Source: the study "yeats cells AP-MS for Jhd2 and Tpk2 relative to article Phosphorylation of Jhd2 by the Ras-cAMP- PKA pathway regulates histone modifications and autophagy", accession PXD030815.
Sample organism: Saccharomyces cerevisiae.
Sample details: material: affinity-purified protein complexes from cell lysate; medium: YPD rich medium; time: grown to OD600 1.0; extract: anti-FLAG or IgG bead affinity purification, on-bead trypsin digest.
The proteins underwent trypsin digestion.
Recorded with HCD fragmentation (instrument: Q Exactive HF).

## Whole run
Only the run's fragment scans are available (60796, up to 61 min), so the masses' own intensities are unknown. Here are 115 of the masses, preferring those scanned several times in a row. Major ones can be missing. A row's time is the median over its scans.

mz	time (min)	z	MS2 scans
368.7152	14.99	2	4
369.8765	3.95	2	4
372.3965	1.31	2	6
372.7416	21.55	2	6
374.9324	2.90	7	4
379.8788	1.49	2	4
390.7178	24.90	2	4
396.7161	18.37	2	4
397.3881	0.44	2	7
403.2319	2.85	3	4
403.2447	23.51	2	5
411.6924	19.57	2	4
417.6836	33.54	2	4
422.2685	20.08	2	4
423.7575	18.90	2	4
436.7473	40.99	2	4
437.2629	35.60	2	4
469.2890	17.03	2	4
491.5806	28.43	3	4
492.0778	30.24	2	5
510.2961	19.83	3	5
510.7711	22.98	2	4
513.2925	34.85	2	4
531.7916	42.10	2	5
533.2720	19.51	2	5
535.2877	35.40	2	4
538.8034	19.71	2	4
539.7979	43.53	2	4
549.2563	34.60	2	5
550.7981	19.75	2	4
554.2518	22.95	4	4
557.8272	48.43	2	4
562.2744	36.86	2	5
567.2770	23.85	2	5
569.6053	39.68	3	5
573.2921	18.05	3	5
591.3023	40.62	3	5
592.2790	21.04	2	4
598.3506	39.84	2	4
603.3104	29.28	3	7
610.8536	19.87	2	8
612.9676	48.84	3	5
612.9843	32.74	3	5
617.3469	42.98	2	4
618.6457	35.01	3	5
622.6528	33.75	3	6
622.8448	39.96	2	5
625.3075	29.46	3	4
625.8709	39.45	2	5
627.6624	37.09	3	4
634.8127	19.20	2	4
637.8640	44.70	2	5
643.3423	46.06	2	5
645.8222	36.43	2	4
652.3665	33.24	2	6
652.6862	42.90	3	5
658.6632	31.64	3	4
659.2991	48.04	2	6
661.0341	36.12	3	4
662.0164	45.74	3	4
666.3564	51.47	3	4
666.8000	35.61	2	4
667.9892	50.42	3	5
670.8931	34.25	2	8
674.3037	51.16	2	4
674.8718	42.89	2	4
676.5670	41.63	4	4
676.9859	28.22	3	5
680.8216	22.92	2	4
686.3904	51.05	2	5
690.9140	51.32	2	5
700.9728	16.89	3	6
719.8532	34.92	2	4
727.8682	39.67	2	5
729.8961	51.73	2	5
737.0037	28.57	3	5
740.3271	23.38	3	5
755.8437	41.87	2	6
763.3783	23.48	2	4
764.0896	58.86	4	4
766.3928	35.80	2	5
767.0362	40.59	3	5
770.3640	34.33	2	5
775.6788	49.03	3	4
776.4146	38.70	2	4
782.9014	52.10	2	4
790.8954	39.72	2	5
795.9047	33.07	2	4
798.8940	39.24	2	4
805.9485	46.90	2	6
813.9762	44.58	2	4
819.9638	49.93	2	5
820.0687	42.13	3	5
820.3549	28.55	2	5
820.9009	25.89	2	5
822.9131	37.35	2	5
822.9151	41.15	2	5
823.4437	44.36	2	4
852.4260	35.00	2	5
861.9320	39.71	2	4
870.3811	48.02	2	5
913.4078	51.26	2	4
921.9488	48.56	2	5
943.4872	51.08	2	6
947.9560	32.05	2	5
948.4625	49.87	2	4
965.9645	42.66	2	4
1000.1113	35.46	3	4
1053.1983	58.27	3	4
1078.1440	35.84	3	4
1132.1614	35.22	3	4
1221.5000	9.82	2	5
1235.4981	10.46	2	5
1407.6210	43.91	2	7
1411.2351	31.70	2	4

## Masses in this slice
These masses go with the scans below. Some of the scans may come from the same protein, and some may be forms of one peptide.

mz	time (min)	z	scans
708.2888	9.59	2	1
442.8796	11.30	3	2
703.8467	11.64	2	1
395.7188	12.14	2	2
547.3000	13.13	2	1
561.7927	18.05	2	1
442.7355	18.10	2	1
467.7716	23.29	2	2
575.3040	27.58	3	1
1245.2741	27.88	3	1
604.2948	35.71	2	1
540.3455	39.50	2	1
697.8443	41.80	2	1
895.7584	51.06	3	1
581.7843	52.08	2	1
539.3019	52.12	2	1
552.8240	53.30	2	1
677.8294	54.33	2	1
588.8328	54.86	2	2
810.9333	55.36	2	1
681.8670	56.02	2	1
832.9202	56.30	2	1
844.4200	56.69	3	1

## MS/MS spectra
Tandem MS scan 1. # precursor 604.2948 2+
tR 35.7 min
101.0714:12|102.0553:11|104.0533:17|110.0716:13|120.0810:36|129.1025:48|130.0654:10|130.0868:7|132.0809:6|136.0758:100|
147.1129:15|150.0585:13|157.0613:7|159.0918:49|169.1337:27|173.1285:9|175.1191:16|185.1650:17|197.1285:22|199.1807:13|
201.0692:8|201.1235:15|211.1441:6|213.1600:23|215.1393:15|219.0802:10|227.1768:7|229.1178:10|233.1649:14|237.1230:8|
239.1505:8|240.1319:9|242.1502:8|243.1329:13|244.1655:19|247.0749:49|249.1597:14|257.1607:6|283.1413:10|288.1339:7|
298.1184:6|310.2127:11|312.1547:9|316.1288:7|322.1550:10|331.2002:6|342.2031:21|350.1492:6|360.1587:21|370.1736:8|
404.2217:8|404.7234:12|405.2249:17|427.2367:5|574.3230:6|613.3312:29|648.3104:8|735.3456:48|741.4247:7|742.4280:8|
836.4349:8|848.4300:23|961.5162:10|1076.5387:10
Rank 1: MDLLSNEMVR [almost certain, 99%]
Source protein: FACT complex subunit SPT16 (SPT16, P32558)
Peak assignments: 102.0553 Imm-E, 104.0533 Imm-M, 175.1191 y1, 219.0802 a2, 247.0749 b2, 257.1607 y2-NH3, 342.2031 internal DLL, 360.1587 b3, 405.2249 y3, 648.3104 y5, 735.3456 y6, 848.4300 y7, 961.5162 y8, 1076.5387 y9

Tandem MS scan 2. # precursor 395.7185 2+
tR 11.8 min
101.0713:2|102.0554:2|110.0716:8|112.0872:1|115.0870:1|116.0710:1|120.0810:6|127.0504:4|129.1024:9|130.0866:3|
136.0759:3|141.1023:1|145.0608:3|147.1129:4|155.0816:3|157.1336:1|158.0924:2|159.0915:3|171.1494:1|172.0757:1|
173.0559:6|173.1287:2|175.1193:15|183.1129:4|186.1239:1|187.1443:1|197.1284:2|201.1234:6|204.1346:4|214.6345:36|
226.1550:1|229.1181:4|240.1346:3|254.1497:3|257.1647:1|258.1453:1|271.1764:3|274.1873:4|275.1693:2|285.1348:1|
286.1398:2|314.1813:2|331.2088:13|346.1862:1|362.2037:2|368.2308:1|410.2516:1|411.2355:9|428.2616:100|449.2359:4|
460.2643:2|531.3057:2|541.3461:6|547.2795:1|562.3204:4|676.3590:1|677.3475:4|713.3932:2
Rank 1: LDLSSAGK [highly likely, 90%]
Source protein: Probable transporter AQR1 (AQR1, P53943)
Peak assignments: 129.1024 y1-H2O, 130.0866 y1-NH3, 147.1129 y1, 186.1239 y2-H2O, 201.1234 a2, 204.1346 y2, 229.1181 b2, 258.1453 y3-NH3, 275.1693 y3, 362.2037 y4, 449.2359 y5, 562.3204 y6, 677.3475 y7

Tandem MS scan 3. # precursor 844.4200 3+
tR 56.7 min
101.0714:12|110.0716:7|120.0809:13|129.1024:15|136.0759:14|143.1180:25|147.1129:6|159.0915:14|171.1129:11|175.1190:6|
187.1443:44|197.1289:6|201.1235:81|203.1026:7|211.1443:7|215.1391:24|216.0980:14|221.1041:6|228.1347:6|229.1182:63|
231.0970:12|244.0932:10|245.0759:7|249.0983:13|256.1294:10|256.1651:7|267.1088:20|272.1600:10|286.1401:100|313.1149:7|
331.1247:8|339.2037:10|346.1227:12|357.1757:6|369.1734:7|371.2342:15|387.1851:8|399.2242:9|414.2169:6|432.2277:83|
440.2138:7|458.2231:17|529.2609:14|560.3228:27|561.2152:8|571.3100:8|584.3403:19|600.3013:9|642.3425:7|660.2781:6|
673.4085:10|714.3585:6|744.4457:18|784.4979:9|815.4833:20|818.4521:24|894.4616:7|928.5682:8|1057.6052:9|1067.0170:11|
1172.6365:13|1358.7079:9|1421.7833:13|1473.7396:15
Rank 1: DLGITEDSQVDWDELAALKPGMK [almost certain, 99%]
Source protein: DNA-binding protein REB1 (REB1, P21538)
Peak assignments: 101.0714 Imm-Q, 129.1024 y1-H2O, 143.1180 internal LG-CO, 147.1129 y1, 159.0915 Imm-W, 171.1129 internal LG, 187.1443 internal IT-CO, 197.1289 internal IT-H2O, 201.1235 a2, 203.1026 internal TE-CO, 215.1391 internal IT, 216.0980 internal SQ, 228.1347 internal QV, 229.1182 b2, 231.0970 internal TE, 245.0759 internal ED, 256.1651 internal LAA, 272.1600 internal GIT, 286.1401 b3, 313.1149 internal DSQ-H2O, 331.1247 internal DSQ, 346.1227 internal TED, 399.2242 b4, 414.2169 y4-H2O, 432.2277 y4, 560.3228 y5, 673.4085 y6, 744.4457 y7, 815.4833 y8, 894.4616 y16++, 928.5682 y9, 1057.6052 y10, 1067.0170 y19++, 1172.6365 y11, 1358.7079 y12, 1473.7396 y13

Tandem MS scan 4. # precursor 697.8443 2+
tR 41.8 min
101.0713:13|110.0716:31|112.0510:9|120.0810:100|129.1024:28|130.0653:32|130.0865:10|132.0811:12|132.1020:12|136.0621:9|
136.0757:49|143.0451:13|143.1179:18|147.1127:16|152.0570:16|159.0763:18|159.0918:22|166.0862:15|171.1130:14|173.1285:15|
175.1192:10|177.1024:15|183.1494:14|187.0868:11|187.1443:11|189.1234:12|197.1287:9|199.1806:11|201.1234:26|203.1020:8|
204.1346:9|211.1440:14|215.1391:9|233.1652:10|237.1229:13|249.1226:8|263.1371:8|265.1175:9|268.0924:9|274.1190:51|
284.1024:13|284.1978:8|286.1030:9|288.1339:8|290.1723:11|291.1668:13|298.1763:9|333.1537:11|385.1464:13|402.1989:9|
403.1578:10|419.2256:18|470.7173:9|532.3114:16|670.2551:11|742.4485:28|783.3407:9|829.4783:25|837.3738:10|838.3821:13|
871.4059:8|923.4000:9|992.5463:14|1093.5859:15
Rank 1: DWTYSPIIQSGK [highly likely, 90%]
Source protein: FACT complex subunit SPT16 (SPT16, P32558)
Peak assignments: 101.0713 Imm-Q, 129.1024 y1-H2O, 130.0865 y1-NH3, 136.0757 Imm-Y, 147.1127 y1, 159.0918 Imm-W, 204.1346 y2, 274.1190 a2, 284.1024 b2-H2O, 291.1668 y3, 298.1763 internal SPI, 385.1464 b3-H2O, 402.1989 y4-NH3, 403.1578 b3, 419.2256 y4, 532.3114 y5, 742.4485 y7, 829.4783 y8, 992.5463 y9, 1093.5859 y10

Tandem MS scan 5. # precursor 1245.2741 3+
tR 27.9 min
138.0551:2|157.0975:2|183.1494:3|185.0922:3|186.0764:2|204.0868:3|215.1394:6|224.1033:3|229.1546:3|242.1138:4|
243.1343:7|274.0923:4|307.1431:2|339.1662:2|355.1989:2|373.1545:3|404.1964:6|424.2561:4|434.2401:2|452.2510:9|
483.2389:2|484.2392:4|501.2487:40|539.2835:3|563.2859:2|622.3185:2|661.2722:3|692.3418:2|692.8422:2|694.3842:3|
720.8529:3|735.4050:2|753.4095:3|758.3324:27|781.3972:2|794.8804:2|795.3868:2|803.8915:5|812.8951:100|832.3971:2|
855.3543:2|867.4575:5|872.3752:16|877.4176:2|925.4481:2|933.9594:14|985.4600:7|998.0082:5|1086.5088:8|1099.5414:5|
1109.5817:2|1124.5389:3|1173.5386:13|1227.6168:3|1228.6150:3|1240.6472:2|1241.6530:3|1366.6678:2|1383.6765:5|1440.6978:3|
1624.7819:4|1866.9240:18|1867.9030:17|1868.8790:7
Rank 1: unidentified

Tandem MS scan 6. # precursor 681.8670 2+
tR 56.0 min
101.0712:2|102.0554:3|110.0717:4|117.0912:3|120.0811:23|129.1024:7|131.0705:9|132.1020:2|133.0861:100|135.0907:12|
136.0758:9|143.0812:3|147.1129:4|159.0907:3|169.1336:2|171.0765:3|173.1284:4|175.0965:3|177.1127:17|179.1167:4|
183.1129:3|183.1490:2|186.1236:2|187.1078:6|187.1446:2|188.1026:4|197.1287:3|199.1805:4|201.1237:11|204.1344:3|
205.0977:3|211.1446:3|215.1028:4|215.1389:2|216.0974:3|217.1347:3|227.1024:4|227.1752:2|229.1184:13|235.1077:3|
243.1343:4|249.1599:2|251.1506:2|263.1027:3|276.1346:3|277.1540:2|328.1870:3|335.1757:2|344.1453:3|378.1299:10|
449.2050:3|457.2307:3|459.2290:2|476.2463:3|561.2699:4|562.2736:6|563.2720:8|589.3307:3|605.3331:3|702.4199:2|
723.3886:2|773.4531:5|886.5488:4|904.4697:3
Rank 1: FDDVIALINSAGK [almost certain, 99%]
Source protein: FACT complex subunit SPT16 (SPT16, P32558)
Peak assignments: 120.0811 Imm-F, 129.1024 y1-H2O, 147.1129 y1, 186.1236 y2-H2O, 187.1078 y2-NH3, 204.1344 y2, 235.1077 a2, 263.1027 b2, 378.1299 b3, 476.2463 y5, 589.3307 y6, 702.4199 y7, 773.4531 y8

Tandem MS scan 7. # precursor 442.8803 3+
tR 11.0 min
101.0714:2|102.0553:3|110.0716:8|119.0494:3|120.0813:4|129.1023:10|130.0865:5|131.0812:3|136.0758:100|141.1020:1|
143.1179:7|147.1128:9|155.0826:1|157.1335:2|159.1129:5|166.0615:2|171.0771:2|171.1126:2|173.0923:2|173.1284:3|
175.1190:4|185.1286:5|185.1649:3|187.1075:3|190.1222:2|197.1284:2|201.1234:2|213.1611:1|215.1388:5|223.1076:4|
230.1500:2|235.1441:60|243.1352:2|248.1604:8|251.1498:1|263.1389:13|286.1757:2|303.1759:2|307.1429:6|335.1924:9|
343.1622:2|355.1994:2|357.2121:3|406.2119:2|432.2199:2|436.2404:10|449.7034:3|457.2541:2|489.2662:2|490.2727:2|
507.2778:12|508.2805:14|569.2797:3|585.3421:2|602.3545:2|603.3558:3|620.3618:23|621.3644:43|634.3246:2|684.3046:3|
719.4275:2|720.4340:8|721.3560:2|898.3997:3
Rank 1: LESVDVDHEAGR [highly likely, 85%]; alternatively anything else [less likely, 15%]
Source protein: Glycogen [starch] synthase isoform 2 (GSY2, P27472)
Peak assignments: 102.0553 Imm-E, 110.0716 Imm-H, 175.1190 y1, 215.1388 a2, 243.1352 b2, 303.1759 y3, 432.2199 y4, 449.7034 y8++, 569.2797 y5, 684.3046 y6, 898.3997 y8

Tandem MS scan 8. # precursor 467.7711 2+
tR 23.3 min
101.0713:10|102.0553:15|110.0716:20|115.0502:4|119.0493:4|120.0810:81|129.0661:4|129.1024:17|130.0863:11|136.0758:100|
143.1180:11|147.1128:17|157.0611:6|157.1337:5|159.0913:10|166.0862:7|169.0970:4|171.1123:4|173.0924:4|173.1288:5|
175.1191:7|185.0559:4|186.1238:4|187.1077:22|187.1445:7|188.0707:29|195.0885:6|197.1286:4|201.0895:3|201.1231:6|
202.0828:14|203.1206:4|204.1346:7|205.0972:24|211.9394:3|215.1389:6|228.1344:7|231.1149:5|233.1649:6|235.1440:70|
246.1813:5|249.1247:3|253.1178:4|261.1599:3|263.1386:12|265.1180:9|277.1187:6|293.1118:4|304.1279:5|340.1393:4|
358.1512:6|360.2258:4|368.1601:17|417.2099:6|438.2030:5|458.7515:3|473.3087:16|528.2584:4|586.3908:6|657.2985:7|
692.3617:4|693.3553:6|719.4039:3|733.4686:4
Rank 1: SNFILNVK [highly likely, 95%]
Source protein: FACT complex subunit SPT16 (SPT16, P32558)
Peak assignments: 120.0810 Imm-F, 129.1024 y1-H2O, 130.0863 y1-NH3, 147.1128 y1, 185.0559 b2-NH3, 202.0828 b2, 246.1813 y2, 360.2258 y3, 473.3087 y4, 586.3908 y5, 733.4686 y6

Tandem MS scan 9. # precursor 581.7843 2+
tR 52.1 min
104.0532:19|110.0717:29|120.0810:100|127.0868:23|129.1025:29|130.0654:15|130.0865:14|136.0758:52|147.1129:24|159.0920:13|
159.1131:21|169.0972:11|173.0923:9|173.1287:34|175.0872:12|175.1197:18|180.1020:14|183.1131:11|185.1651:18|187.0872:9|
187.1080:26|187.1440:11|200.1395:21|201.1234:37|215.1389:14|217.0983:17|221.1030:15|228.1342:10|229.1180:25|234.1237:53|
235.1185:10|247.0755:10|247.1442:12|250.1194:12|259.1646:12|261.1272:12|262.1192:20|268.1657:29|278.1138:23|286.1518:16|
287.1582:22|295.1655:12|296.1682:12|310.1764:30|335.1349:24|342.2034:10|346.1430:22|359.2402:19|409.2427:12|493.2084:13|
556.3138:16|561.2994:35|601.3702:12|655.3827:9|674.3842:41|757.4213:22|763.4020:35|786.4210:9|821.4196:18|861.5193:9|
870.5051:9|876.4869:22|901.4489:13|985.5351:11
Rank 1: NFDMVFVYK [almost certain, 99%]
Source protein: FACT complex subunit SPT16 (SPT16, P32558)
Peak assignments: 104.0532 Imm-M, 120.0810 Imm-F, 129.1025 y1-H2O, 130.0865 y1-NH3, 136.0758 Imm-Y, 147.1129 y1, 234.1237 a2, 262.1192 b2, 310.1764 y2, 346.1430 internal DMV, 409.2427 y3, 493.2084 internal FDMV, 556.3138 y4, 655.3827 y5, 786.4210 y6, 901.4489 y7

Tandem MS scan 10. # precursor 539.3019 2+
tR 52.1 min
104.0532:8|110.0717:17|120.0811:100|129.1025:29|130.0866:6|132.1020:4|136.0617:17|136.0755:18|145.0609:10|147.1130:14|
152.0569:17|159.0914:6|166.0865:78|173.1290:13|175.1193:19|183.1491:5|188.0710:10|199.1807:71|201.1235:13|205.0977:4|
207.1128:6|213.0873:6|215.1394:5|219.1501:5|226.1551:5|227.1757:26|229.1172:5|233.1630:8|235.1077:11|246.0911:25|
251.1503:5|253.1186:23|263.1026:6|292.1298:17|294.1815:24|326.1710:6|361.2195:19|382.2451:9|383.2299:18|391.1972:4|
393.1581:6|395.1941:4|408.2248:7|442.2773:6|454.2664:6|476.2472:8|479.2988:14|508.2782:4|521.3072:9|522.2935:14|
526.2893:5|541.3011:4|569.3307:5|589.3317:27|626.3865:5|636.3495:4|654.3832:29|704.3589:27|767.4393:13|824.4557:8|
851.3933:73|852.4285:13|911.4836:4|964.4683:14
Rank 1: ILFDLDSVR [almost certain, 99%]
Source protein: Glycogen [starch] synthase isoform 2 (GSY2, P27472)
Peak assignments: 120.0811 Imm-F, 175.1193 y1, 199.1807 a2, 227.1757 b2, 361.2195 y3, 476.2472 y4, 589.3317 y5, 704.3589 y6

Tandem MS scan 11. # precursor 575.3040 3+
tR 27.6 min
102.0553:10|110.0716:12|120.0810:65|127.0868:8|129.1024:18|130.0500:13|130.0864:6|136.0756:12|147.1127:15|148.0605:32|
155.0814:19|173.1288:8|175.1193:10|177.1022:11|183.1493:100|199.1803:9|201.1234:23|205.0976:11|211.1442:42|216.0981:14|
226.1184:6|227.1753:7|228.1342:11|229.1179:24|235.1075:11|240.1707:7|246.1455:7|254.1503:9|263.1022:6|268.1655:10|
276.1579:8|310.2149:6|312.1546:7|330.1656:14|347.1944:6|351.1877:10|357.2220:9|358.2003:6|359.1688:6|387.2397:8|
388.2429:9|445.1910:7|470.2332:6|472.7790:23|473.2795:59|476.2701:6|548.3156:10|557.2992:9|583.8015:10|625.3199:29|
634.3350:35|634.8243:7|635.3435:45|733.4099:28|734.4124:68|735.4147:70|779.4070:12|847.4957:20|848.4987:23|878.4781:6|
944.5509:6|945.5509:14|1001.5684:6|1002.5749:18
Rank 1: DFNKPVTHINTVPIE [almost certain, 99%]
Source protein: FACT complex subunit SPT16 (SPT16, P32558)
Peak assignments: 102.0553 Imm-E, 110.0716 Imm-H, 120.0810 Imm-F, 130.0500 y1-H2O, 148.0605 y1, 235.1075 a2, 263.1022 b2, 310.2149 internal VPI, 351.1877 b6++, 358.2003 y3, 470.2332 b8++, 548.3156 internal PVTHI, 583.8015 b10++, 625.3199 b11-H2O++, 634.3350 b11++

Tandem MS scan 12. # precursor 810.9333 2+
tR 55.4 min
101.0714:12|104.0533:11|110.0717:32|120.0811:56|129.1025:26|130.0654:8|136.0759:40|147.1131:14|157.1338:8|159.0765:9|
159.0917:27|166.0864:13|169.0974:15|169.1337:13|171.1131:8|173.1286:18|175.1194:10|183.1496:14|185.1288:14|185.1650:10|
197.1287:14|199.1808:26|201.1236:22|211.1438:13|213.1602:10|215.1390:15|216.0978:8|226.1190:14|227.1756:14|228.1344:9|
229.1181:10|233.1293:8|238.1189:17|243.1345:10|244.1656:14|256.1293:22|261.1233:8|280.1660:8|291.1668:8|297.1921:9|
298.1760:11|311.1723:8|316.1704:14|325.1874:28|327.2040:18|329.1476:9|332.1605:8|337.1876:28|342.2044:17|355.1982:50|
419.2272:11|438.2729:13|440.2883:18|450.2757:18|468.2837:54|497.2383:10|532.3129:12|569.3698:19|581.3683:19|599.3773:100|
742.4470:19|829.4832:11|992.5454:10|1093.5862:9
Relative to scan 4, this peptide measures about 226.18 Da heavier. Shared peaks include scan 4's y1, y3, y4, y5, y7, y8, y9 and y10.
Rank 1: LLDWTYSPIIQSGK [almost certain, 99%]
Source protein: FACT complex subunit SPT16 (SPT16, P32558)
Peak assignments: 101.0714 Imm-Q, 129.1025 y1-H2O, 136.0759 Imm-Y, 147.1131 y1, 159.0917 Imm-W, 199.1808 a2, 227.1756 b2, 291.1668 y3, 342.2044 b3, 419.2272 y4, 532.3129 y5, 742.4470 y7, 829.4832 y8, 992.5454 y9, 1093.5862 y10

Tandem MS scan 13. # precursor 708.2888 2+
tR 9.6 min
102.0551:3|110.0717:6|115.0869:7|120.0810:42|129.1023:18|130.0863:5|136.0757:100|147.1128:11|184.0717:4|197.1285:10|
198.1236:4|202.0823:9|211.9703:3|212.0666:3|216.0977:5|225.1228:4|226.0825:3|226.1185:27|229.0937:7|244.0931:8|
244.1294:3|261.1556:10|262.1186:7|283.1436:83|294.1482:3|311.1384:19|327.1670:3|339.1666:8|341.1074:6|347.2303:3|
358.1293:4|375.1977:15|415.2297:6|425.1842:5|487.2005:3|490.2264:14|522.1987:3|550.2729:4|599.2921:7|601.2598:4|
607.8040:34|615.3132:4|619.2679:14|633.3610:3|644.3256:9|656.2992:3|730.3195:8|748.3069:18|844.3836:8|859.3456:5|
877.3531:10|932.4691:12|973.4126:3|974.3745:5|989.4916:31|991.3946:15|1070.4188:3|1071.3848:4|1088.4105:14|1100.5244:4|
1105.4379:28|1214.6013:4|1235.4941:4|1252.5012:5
Rank 1: YFNNEEEDNNK [almost certain, 99%]
Source protein: FACT complex subunit SPT16 (SPT16, P32558)
Peak assignments: 102.0551 Imm-E, 120.0810 Imm-F, 129.1023 y1-H2O, 130.0863 y1-NH3, 136.0757 Imm-Y, 147.1128 y1, 216.0977 internal NE-CO, 226.0825 internal NE-H2O, 229.0937 internal NN, 244.0931 internal NE, 244.1294 y2-NH3, 261.1556 y2, 262.1186 internal FN, 283.1436 a2, 311.1384 b2, 375.1977 y3, 425.1842 b3, 487.2005 y8-H2O++, 490.2264 y4, 522.1987 b4-NH3, 601.2598 y5-H2O, 619.2679 y5, 748.3069 y6, 859.3456 y7-H2O, 877.3531 y7, 974.3745 y8-NH3, 991.3946 y8, 1088.4105 y9-NH3, 1105.4379 y9, 1252.5012 y10

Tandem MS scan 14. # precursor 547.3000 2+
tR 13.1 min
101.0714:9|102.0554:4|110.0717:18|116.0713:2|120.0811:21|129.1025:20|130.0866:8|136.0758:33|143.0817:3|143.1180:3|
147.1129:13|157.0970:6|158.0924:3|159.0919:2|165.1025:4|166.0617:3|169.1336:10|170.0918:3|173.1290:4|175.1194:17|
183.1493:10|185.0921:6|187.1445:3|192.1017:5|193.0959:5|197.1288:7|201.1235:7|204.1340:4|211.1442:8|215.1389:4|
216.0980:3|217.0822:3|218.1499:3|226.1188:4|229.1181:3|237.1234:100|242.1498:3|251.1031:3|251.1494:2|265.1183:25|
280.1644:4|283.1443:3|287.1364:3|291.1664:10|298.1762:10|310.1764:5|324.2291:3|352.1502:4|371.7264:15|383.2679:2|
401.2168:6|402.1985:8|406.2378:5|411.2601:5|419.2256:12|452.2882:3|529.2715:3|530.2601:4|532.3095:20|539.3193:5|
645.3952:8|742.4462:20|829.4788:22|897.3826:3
Relative to scan 4, the neutral mass is about 301.09 Da lighter. The peaks in common include that scan's y1, y2, y3, y4, y5, y7 and y8.
Rank 1: TYSPIIQSGK [almost certain, 99%]
Source protein: FACT complex subunit SPT16 (SPT16, P32558)
Peak assignments: 101.0714 Imm-Q, 129.1025 y1-H2O, 130.0866 y1-NH3, 136.0758 Imm-Y, 147.1129 y1, 157.0970 internal SP-CO, 183.1493 internal PI-CO, 185.0921 internal SP, 204.1340 y2, 211.1442 internal PI, 216.0980 internal QS, 237.1234 a2, 242.1498 internal IQ, 251.1031 internal YS, 265.1183 b2, 280.1644 internal SPI-H2O, 291.1664 y3, 298.1762 internal SPI, 324.2291 internal PII, 352.1502 b3, 371.7264 y7++, 401.2168 y4-H2O, 402.1985 y4-NH3, 406.2378 y8-H2O++, 411.2601 internal SPII, 419.2256 y4, 452.2882 internal PIIQ, 532.3095 y5, 539.3193 internal PIIQS, 645.3952 y6, 742.4462 y7, 829.4788 y8

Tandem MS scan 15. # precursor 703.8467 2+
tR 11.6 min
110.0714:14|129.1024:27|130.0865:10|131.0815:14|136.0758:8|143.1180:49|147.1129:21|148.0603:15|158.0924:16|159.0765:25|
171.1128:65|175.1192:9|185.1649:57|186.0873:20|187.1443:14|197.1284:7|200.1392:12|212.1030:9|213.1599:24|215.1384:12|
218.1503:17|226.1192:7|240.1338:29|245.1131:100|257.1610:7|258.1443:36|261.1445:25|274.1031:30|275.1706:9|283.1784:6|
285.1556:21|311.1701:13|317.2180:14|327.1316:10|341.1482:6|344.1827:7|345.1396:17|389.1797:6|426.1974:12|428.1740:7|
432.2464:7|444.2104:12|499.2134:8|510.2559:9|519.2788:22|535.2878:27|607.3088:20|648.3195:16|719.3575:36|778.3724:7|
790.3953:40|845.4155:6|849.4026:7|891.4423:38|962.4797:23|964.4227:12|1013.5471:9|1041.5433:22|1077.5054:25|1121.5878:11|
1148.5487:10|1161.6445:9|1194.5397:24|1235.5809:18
Rank 1: VLGSSNAENPYQK [almost certain, 99%]
Source protein: FACT complex subunit SPT16 (SPT16, P32558)
Peak assignments: 129.1024 y1-H2O, 130.0865 y1-NH3, 136.0758 Imm-Y, 147.1129 y1, 185.1649 a2, 213.1599 b2, 257.1610 y2-H2O, 258.1443 y2-NH3, 275.1706 y2, 535.2878 y4, 778.3724 y6, 849.4026 y7, 1194.5397 y11

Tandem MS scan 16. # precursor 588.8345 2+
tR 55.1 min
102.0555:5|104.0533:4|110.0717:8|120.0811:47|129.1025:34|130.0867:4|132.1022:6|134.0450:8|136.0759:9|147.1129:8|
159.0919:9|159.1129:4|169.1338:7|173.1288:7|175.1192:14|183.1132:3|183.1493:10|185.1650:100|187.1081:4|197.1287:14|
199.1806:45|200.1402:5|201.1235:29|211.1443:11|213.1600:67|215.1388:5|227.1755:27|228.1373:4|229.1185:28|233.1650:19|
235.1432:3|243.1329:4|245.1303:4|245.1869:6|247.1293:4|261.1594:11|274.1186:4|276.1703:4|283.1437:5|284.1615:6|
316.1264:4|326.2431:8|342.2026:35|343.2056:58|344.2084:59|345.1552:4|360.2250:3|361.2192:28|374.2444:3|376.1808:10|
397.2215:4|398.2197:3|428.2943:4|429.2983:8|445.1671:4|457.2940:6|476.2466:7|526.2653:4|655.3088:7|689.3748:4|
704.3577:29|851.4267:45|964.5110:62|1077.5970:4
Compared with scan 10, the neutral mass is about 99.07 Da heavier. Shared peaks include that scan's y1, y3, y4 and y6. Shifted by that mass: scan 10's b2 to 326.2431 (b3 here).
Rank 1: VILFDLDSVR [almost certain, 99%]
Source protein: Glycogen [starch] synthase isoform 2 (GSY2, P27472)
Peak assignments: 120.0811 Imm-F, 159.1129 internal SV-CO, 175.1192 y1, 185.1650 a2, 187.1081 internal SV, 199.1806 internal IL-CO, 201.1235 internal DL-CO, 213.1600 b2, 227.1755 internal IL, 229.1185 internal DL, 233.1650 internal LF-CO, 261.1594 internal LF, 326.2431 b3, 343.2056 y3-H2O, 361.2192 y3, 374.2444 internal ILF, 476.2466 y4, 704.3577 y6, 851.4267 y7, 964.5110 y8, 1077.5970 y9

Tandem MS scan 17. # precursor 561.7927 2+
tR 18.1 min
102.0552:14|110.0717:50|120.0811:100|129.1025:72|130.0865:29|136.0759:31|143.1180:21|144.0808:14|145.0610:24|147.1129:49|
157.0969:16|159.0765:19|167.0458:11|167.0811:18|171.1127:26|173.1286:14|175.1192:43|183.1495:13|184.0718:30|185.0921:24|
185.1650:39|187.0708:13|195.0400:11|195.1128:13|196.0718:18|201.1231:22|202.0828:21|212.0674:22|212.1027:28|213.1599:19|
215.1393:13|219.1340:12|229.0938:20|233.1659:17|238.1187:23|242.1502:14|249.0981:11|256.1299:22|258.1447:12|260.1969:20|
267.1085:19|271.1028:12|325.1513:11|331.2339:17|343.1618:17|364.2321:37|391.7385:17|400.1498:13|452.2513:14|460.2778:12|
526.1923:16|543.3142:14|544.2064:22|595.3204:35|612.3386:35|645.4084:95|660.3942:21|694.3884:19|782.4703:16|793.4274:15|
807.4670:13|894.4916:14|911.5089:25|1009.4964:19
Rank 1: NNSFTVEALK [almost certain, 99%]
Source protein: Glycogen [starch] synthase isoform 2 (GSY2, P27472)
Peak assignments: 102.0552 Imm-E, 120.0811 Imm-F, 129.1025 y1-H2O, 130.0865 y1-NH3, 147.1129 y1, 212.0674 b2-NH3, 229.0938 b2, 260.1969 y2, 331.2339 y3, 460.2778 y4, 660.3942 y6, 807.4670 y7, 894.4916 y8

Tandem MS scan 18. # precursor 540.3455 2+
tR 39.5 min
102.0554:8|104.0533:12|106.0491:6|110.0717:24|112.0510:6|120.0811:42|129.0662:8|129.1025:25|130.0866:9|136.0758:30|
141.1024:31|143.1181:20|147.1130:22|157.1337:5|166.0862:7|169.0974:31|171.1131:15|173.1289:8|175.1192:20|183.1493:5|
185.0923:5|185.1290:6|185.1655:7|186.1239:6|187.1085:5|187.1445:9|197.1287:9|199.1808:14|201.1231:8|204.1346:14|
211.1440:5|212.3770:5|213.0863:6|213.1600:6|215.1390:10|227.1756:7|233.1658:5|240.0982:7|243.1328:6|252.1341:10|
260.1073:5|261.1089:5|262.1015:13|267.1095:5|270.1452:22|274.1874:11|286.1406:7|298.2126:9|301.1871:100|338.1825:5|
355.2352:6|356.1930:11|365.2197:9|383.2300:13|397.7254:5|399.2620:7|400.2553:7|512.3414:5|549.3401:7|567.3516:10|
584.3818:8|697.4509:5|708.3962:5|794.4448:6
Rank 1: PATLIALVPGK [almost certain, 99%]
Source protein: FACT complex subunit SPT16 (SPT16, P32558)
Peak assignments: 129.1025 y1-H2O, 130.0866 y1-NH3, 141.1024 a2, 147.1130 y1, 169.0974 b2, 186.1239 y2-H2O, 187.1085 y2-NH3, 204.1346 y2, 252.1341 b3-H2O, 270.1452 b3, 298.2126 internal LIA, 301.1871 y3, 355.2352 a4, 365.2197 b4-H2O, 383.2300 b4, 399.2620 internal ATLI, 400.2553 y4, 549.3401 b6-H2O, 567.3516 b6, 584.3818 y6

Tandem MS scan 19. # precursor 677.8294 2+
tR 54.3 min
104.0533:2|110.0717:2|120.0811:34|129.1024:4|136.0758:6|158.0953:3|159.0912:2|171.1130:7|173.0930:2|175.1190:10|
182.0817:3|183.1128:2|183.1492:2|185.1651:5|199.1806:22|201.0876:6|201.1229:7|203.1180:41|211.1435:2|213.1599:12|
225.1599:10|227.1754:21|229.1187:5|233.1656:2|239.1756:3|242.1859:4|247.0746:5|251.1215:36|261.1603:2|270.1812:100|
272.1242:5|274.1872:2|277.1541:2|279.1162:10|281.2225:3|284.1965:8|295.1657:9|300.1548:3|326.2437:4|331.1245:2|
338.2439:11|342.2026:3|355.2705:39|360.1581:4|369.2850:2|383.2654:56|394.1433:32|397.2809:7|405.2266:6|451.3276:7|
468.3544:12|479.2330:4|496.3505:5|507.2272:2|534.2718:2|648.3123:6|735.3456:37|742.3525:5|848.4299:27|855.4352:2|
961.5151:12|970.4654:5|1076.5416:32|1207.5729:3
Relative to scan 1, the neutral mass is about 147.07 Da heavier. Shared peaks include that scan's y1, y3, y5, y6, y7, y8 and y9. Shifted by that mass: scan 1's b2 to 394.1433 (b3 here), b3 to 507.2272 (b4 here).
Rank 1: FMDLLSNEMVR [almost certain, 99%]
Source protein: FACT complex subunit SPT16 (SPT16, P32558)
Peak assignments: 104.0533 Imm-M, 120.0811 Imm-F, 175.1190 y1, 251.1215 a2, 274.1872 y2, 279.1162 b2, 331.1245 internal SNE, 342.2026 internal DLL, 360.1581 internal MDL, 394.1433 b3, 405.2266 y3, 479.2330 a4, 507.2272 b4, 534.2718 y4, 648.3123 y5, 735.3456 y6, 848.4299 y7, 961.5151 y8, 1076.5416 y9, 1207.5729 y10

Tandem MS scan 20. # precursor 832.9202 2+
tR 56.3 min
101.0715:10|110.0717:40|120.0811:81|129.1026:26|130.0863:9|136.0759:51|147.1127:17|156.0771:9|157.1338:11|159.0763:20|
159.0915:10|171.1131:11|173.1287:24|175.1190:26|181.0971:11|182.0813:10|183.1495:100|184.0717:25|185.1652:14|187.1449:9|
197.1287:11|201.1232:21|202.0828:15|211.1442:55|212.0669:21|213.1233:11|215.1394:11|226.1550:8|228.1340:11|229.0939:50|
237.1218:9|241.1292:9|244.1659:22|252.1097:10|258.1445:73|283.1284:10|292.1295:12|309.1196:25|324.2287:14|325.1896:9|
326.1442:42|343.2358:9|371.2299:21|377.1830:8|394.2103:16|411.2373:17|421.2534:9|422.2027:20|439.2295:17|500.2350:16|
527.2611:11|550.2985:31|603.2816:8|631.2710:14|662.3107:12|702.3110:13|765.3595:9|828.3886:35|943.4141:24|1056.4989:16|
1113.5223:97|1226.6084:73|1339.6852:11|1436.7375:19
Rank 1: NNPILGLDYDEFVR [almost certain, 99%]
Source protein: Glycogen [starch] synthase isoform 2 (GSY2, P27472) (or a close relative)
Peak assignments: 120.0811 Imm-F, 136.0759 Imm-Y, 171.1131 internal LG, 175.1190 y1, 183.1495 internal PI-CO, 211.1442 internal PI, 212.0669 b2-NH3, 229.0939 b2, 309.1196 b3-NH3, 324.2287 internal PIL, 325.1896 internal NPI, 326.1442 b3, 411.2373 a4, 421.2534 y3, 422.2027 b4-NH3, 439.2295 b4, 550.2985 y4, 828.3886 y6, 943.4141 y7, 1056.4989 y8, 1113.5223 y9, 1226.6084 y10, 1339.6852 y11, 1436.7375 y12

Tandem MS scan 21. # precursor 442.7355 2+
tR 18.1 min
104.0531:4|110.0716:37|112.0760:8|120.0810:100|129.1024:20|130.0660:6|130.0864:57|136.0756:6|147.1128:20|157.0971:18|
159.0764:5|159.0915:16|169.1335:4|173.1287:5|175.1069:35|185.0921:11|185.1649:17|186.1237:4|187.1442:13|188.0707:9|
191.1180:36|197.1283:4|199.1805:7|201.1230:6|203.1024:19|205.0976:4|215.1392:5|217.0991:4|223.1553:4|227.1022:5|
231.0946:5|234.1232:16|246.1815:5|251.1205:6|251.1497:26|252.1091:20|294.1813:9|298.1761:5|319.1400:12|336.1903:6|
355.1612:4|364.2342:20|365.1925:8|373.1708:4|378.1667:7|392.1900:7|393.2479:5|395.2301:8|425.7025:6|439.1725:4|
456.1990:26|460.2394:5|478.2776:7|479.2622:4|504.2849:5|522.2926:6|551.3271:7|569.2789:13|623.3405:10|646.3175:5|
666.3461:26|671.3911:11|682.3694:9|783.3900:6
Rank 1: TTILHNW [almost certain, 99%]
Source protein: FACT complex subunit SPT16 (SPT16, P32558)
Peak assignments: 110.0716 Imm-H, 159.0915 Imm-W, 175.1069 a2, 185.0921 b2-H2O, 203.1024 b2, 205.0976 y1, 298.1761 b3-H2O, 319.1400 y2, 364.2342 internal ILH, 365.1925 internal LHN, 439.1725 y3-NH3, 456.1990 y3, 478.2776 internal ILHN, 569.2789 y4, 682.3694 y5

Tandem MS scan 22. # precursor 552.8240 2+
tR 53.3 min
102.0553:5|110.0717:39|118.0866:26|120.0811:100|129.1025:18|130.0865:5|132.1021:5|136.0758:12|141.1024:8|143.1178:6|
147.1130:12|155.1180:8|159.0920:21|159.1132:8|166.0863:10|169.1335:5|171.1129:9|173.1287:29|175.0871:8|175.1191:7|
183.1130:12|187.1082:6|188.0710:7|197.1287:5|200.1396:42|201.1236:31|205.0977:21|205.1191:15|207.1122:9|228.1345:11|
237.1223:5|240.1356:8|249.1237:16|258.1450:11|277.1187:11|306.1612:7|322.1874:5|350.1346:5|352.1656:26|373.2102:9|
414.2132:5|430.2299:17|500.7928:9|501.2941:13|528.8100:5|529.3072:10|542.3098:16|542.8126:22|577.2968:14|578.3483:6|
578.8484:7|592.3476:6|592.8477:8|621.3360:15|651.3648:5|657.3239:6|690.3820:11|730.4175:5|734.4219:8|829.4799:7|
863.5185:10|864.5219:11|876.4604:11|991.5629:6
Rank 1: IGSLIGLEFR [highly likely, 90%]
Source protein: FACT complex subunit SPT16 (SPT16, P32558)
Peak assignments: 102.0553 Imm-E, 120.0811 Imm-F, 143.1178 a2, 171.1129 b2, 175.1191 y1, 240.1356 b3-H2O, 258.1450 b3, 322.1874 y2, 621.3360 y5, 734.4219 y6, 991.5629 y9

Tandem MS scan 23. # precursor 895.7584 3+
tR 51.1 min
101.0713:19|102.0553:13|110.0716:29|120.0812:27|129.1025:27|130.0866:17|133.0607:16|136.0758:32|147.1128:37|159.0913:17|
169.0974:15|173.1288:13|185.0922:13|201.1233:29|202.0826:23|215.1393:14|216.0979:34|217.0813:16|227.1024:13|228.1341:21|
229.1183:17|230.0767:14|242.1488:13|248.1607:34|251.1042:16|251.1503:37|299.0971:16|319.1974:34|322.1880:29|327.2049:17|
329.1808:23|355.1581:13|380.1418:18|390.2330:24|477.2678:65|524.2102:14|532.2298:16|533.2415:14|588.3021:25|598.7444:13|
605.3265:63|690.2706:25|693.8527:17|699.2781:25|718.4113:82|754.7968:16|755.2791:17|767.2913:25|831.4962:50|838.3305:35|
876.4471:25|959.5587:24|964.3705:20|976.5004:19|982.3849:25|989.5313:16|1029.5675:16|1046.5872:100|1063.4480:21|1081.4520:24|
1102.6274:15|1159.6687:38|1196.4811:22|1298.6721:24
Rank 1: SPSHDNEAGSVDNSEISQLLQSAATK [almost certain, 99%]
Source protein: DNA-binding protein REB1 (REB1, P21538)
Peak assignments: 101.0713 Imm-Q, 102.0553 Imm-E, 110.0716 Imm-H, 129.1025 y1-H2O, 130.0866 y1-NH3, 147.1128 y1, 173.1288 internal IS-CO, 185.0922 b2, 201.1233 internal IS, 202.0826 internal NS, 216.0979 internal SQ, 217.0813 internal SE, 230.0767 internal DN, 242.1488 internal QL, 248.1607 y2, 319.1974 y3, 329.1808 internal ISQ, 390.2330 y4, 477.2678 y5, 524.2102 b5, 532.2298 b11-H2O++, 588.3021 y6-NH3, 598.7444 b12++, 605.3265 y6, 690.2706 b14-H2O++, 699.2781 b14++, 718.4113 y7, 754.7968 b15-H2O++, 767.2913 b7, 831.4962 y8, 838.3305 b8, 959.5587 y9, 964.3705 b10-H2O, 982.3849 b10, 1029.5675 y10-NH3, 1046.5872 y10, 1063.4480 b11-H2O, 1081.4520 b11, 1159.6687 y11, 1196.4811 b12

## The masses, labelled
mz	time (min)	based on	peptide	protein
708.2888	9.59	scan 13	YFNNEEEDNNK	SPT16
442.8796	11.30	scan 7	LESVDVDHEAGR	GSY2
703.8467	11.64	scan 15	VLGSSNAENPYQK	SPT16
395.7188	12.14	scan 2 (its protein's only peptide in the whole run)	LDLSSAGK	AQR1 (rests on one peptide)
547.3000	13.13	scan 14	TYSPIIQSGK	SPT16
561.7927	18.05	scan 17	NNSFTVEALK	GSY2
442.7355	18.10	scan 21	TTILHNW	SPT16
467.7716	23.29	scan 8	SNFILNVK	SPT16
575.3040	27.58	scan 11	DFNKPVTHINTVPIE	SPT16
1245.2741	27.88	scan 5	unknown	-
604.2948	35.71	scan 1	MDLLSNEMVR	SPT16
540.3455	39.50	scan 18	PATLIALVPGK	SPT16
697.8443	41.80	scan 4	DWTYSPIIQSGK	SPT16
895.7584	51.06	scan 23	SPSHDNEAGSVDNSEISQLLQSAATK	REB1
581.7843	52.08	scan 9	NFDMVFVYK	SPT16
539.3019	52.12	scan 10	ILFDLDSVR	GSY2
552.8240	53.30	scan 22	IGSLIGLEFR	SPT16
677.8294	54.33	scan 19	FMDLLSNEMVR	SPT16
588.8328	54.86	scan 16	VILFDLDSVR	GSY2
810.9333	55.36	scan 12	LLDWTYSPIIQSGK	SPT16
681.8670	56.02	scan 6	FDDVIALINSAGK	SPT16
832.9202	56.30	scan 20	NNPILGLDYDEFVR	GSY2 (or a close relative)
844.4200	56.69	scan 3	DLGITEDSQVDWDELAALKPGMK	REB1

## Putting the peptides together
- Scans 1, 4, 6, 8, 9, 11, 12, 13, 14, 15, 18, 19, 21 and 22: 14 peptides of FACT complex subunit SPT16 (SPT16, P32558). These scans cover residues 35-54, 61-71, 117-129, 194-204, 252-265, 364-373, 375-382, 446-456 and 882-905 of its 1035 residues.
- Scans 3 and 23: 2 peptides of DNA-binding protein REB1 (REB1, P21538). These scans cover residues 355-380 and 742-764 of its 810 residues.
- Scans 7, 10, 16, 17 and 20: 5 peptides of Glycogen [starch] synthase isoform 2 (GSY2, P27472). These scans cover residues 103-112, 213-224, 361-370 and 484-497 of its 705 residues. 1 of the peptides could also come from a close relative.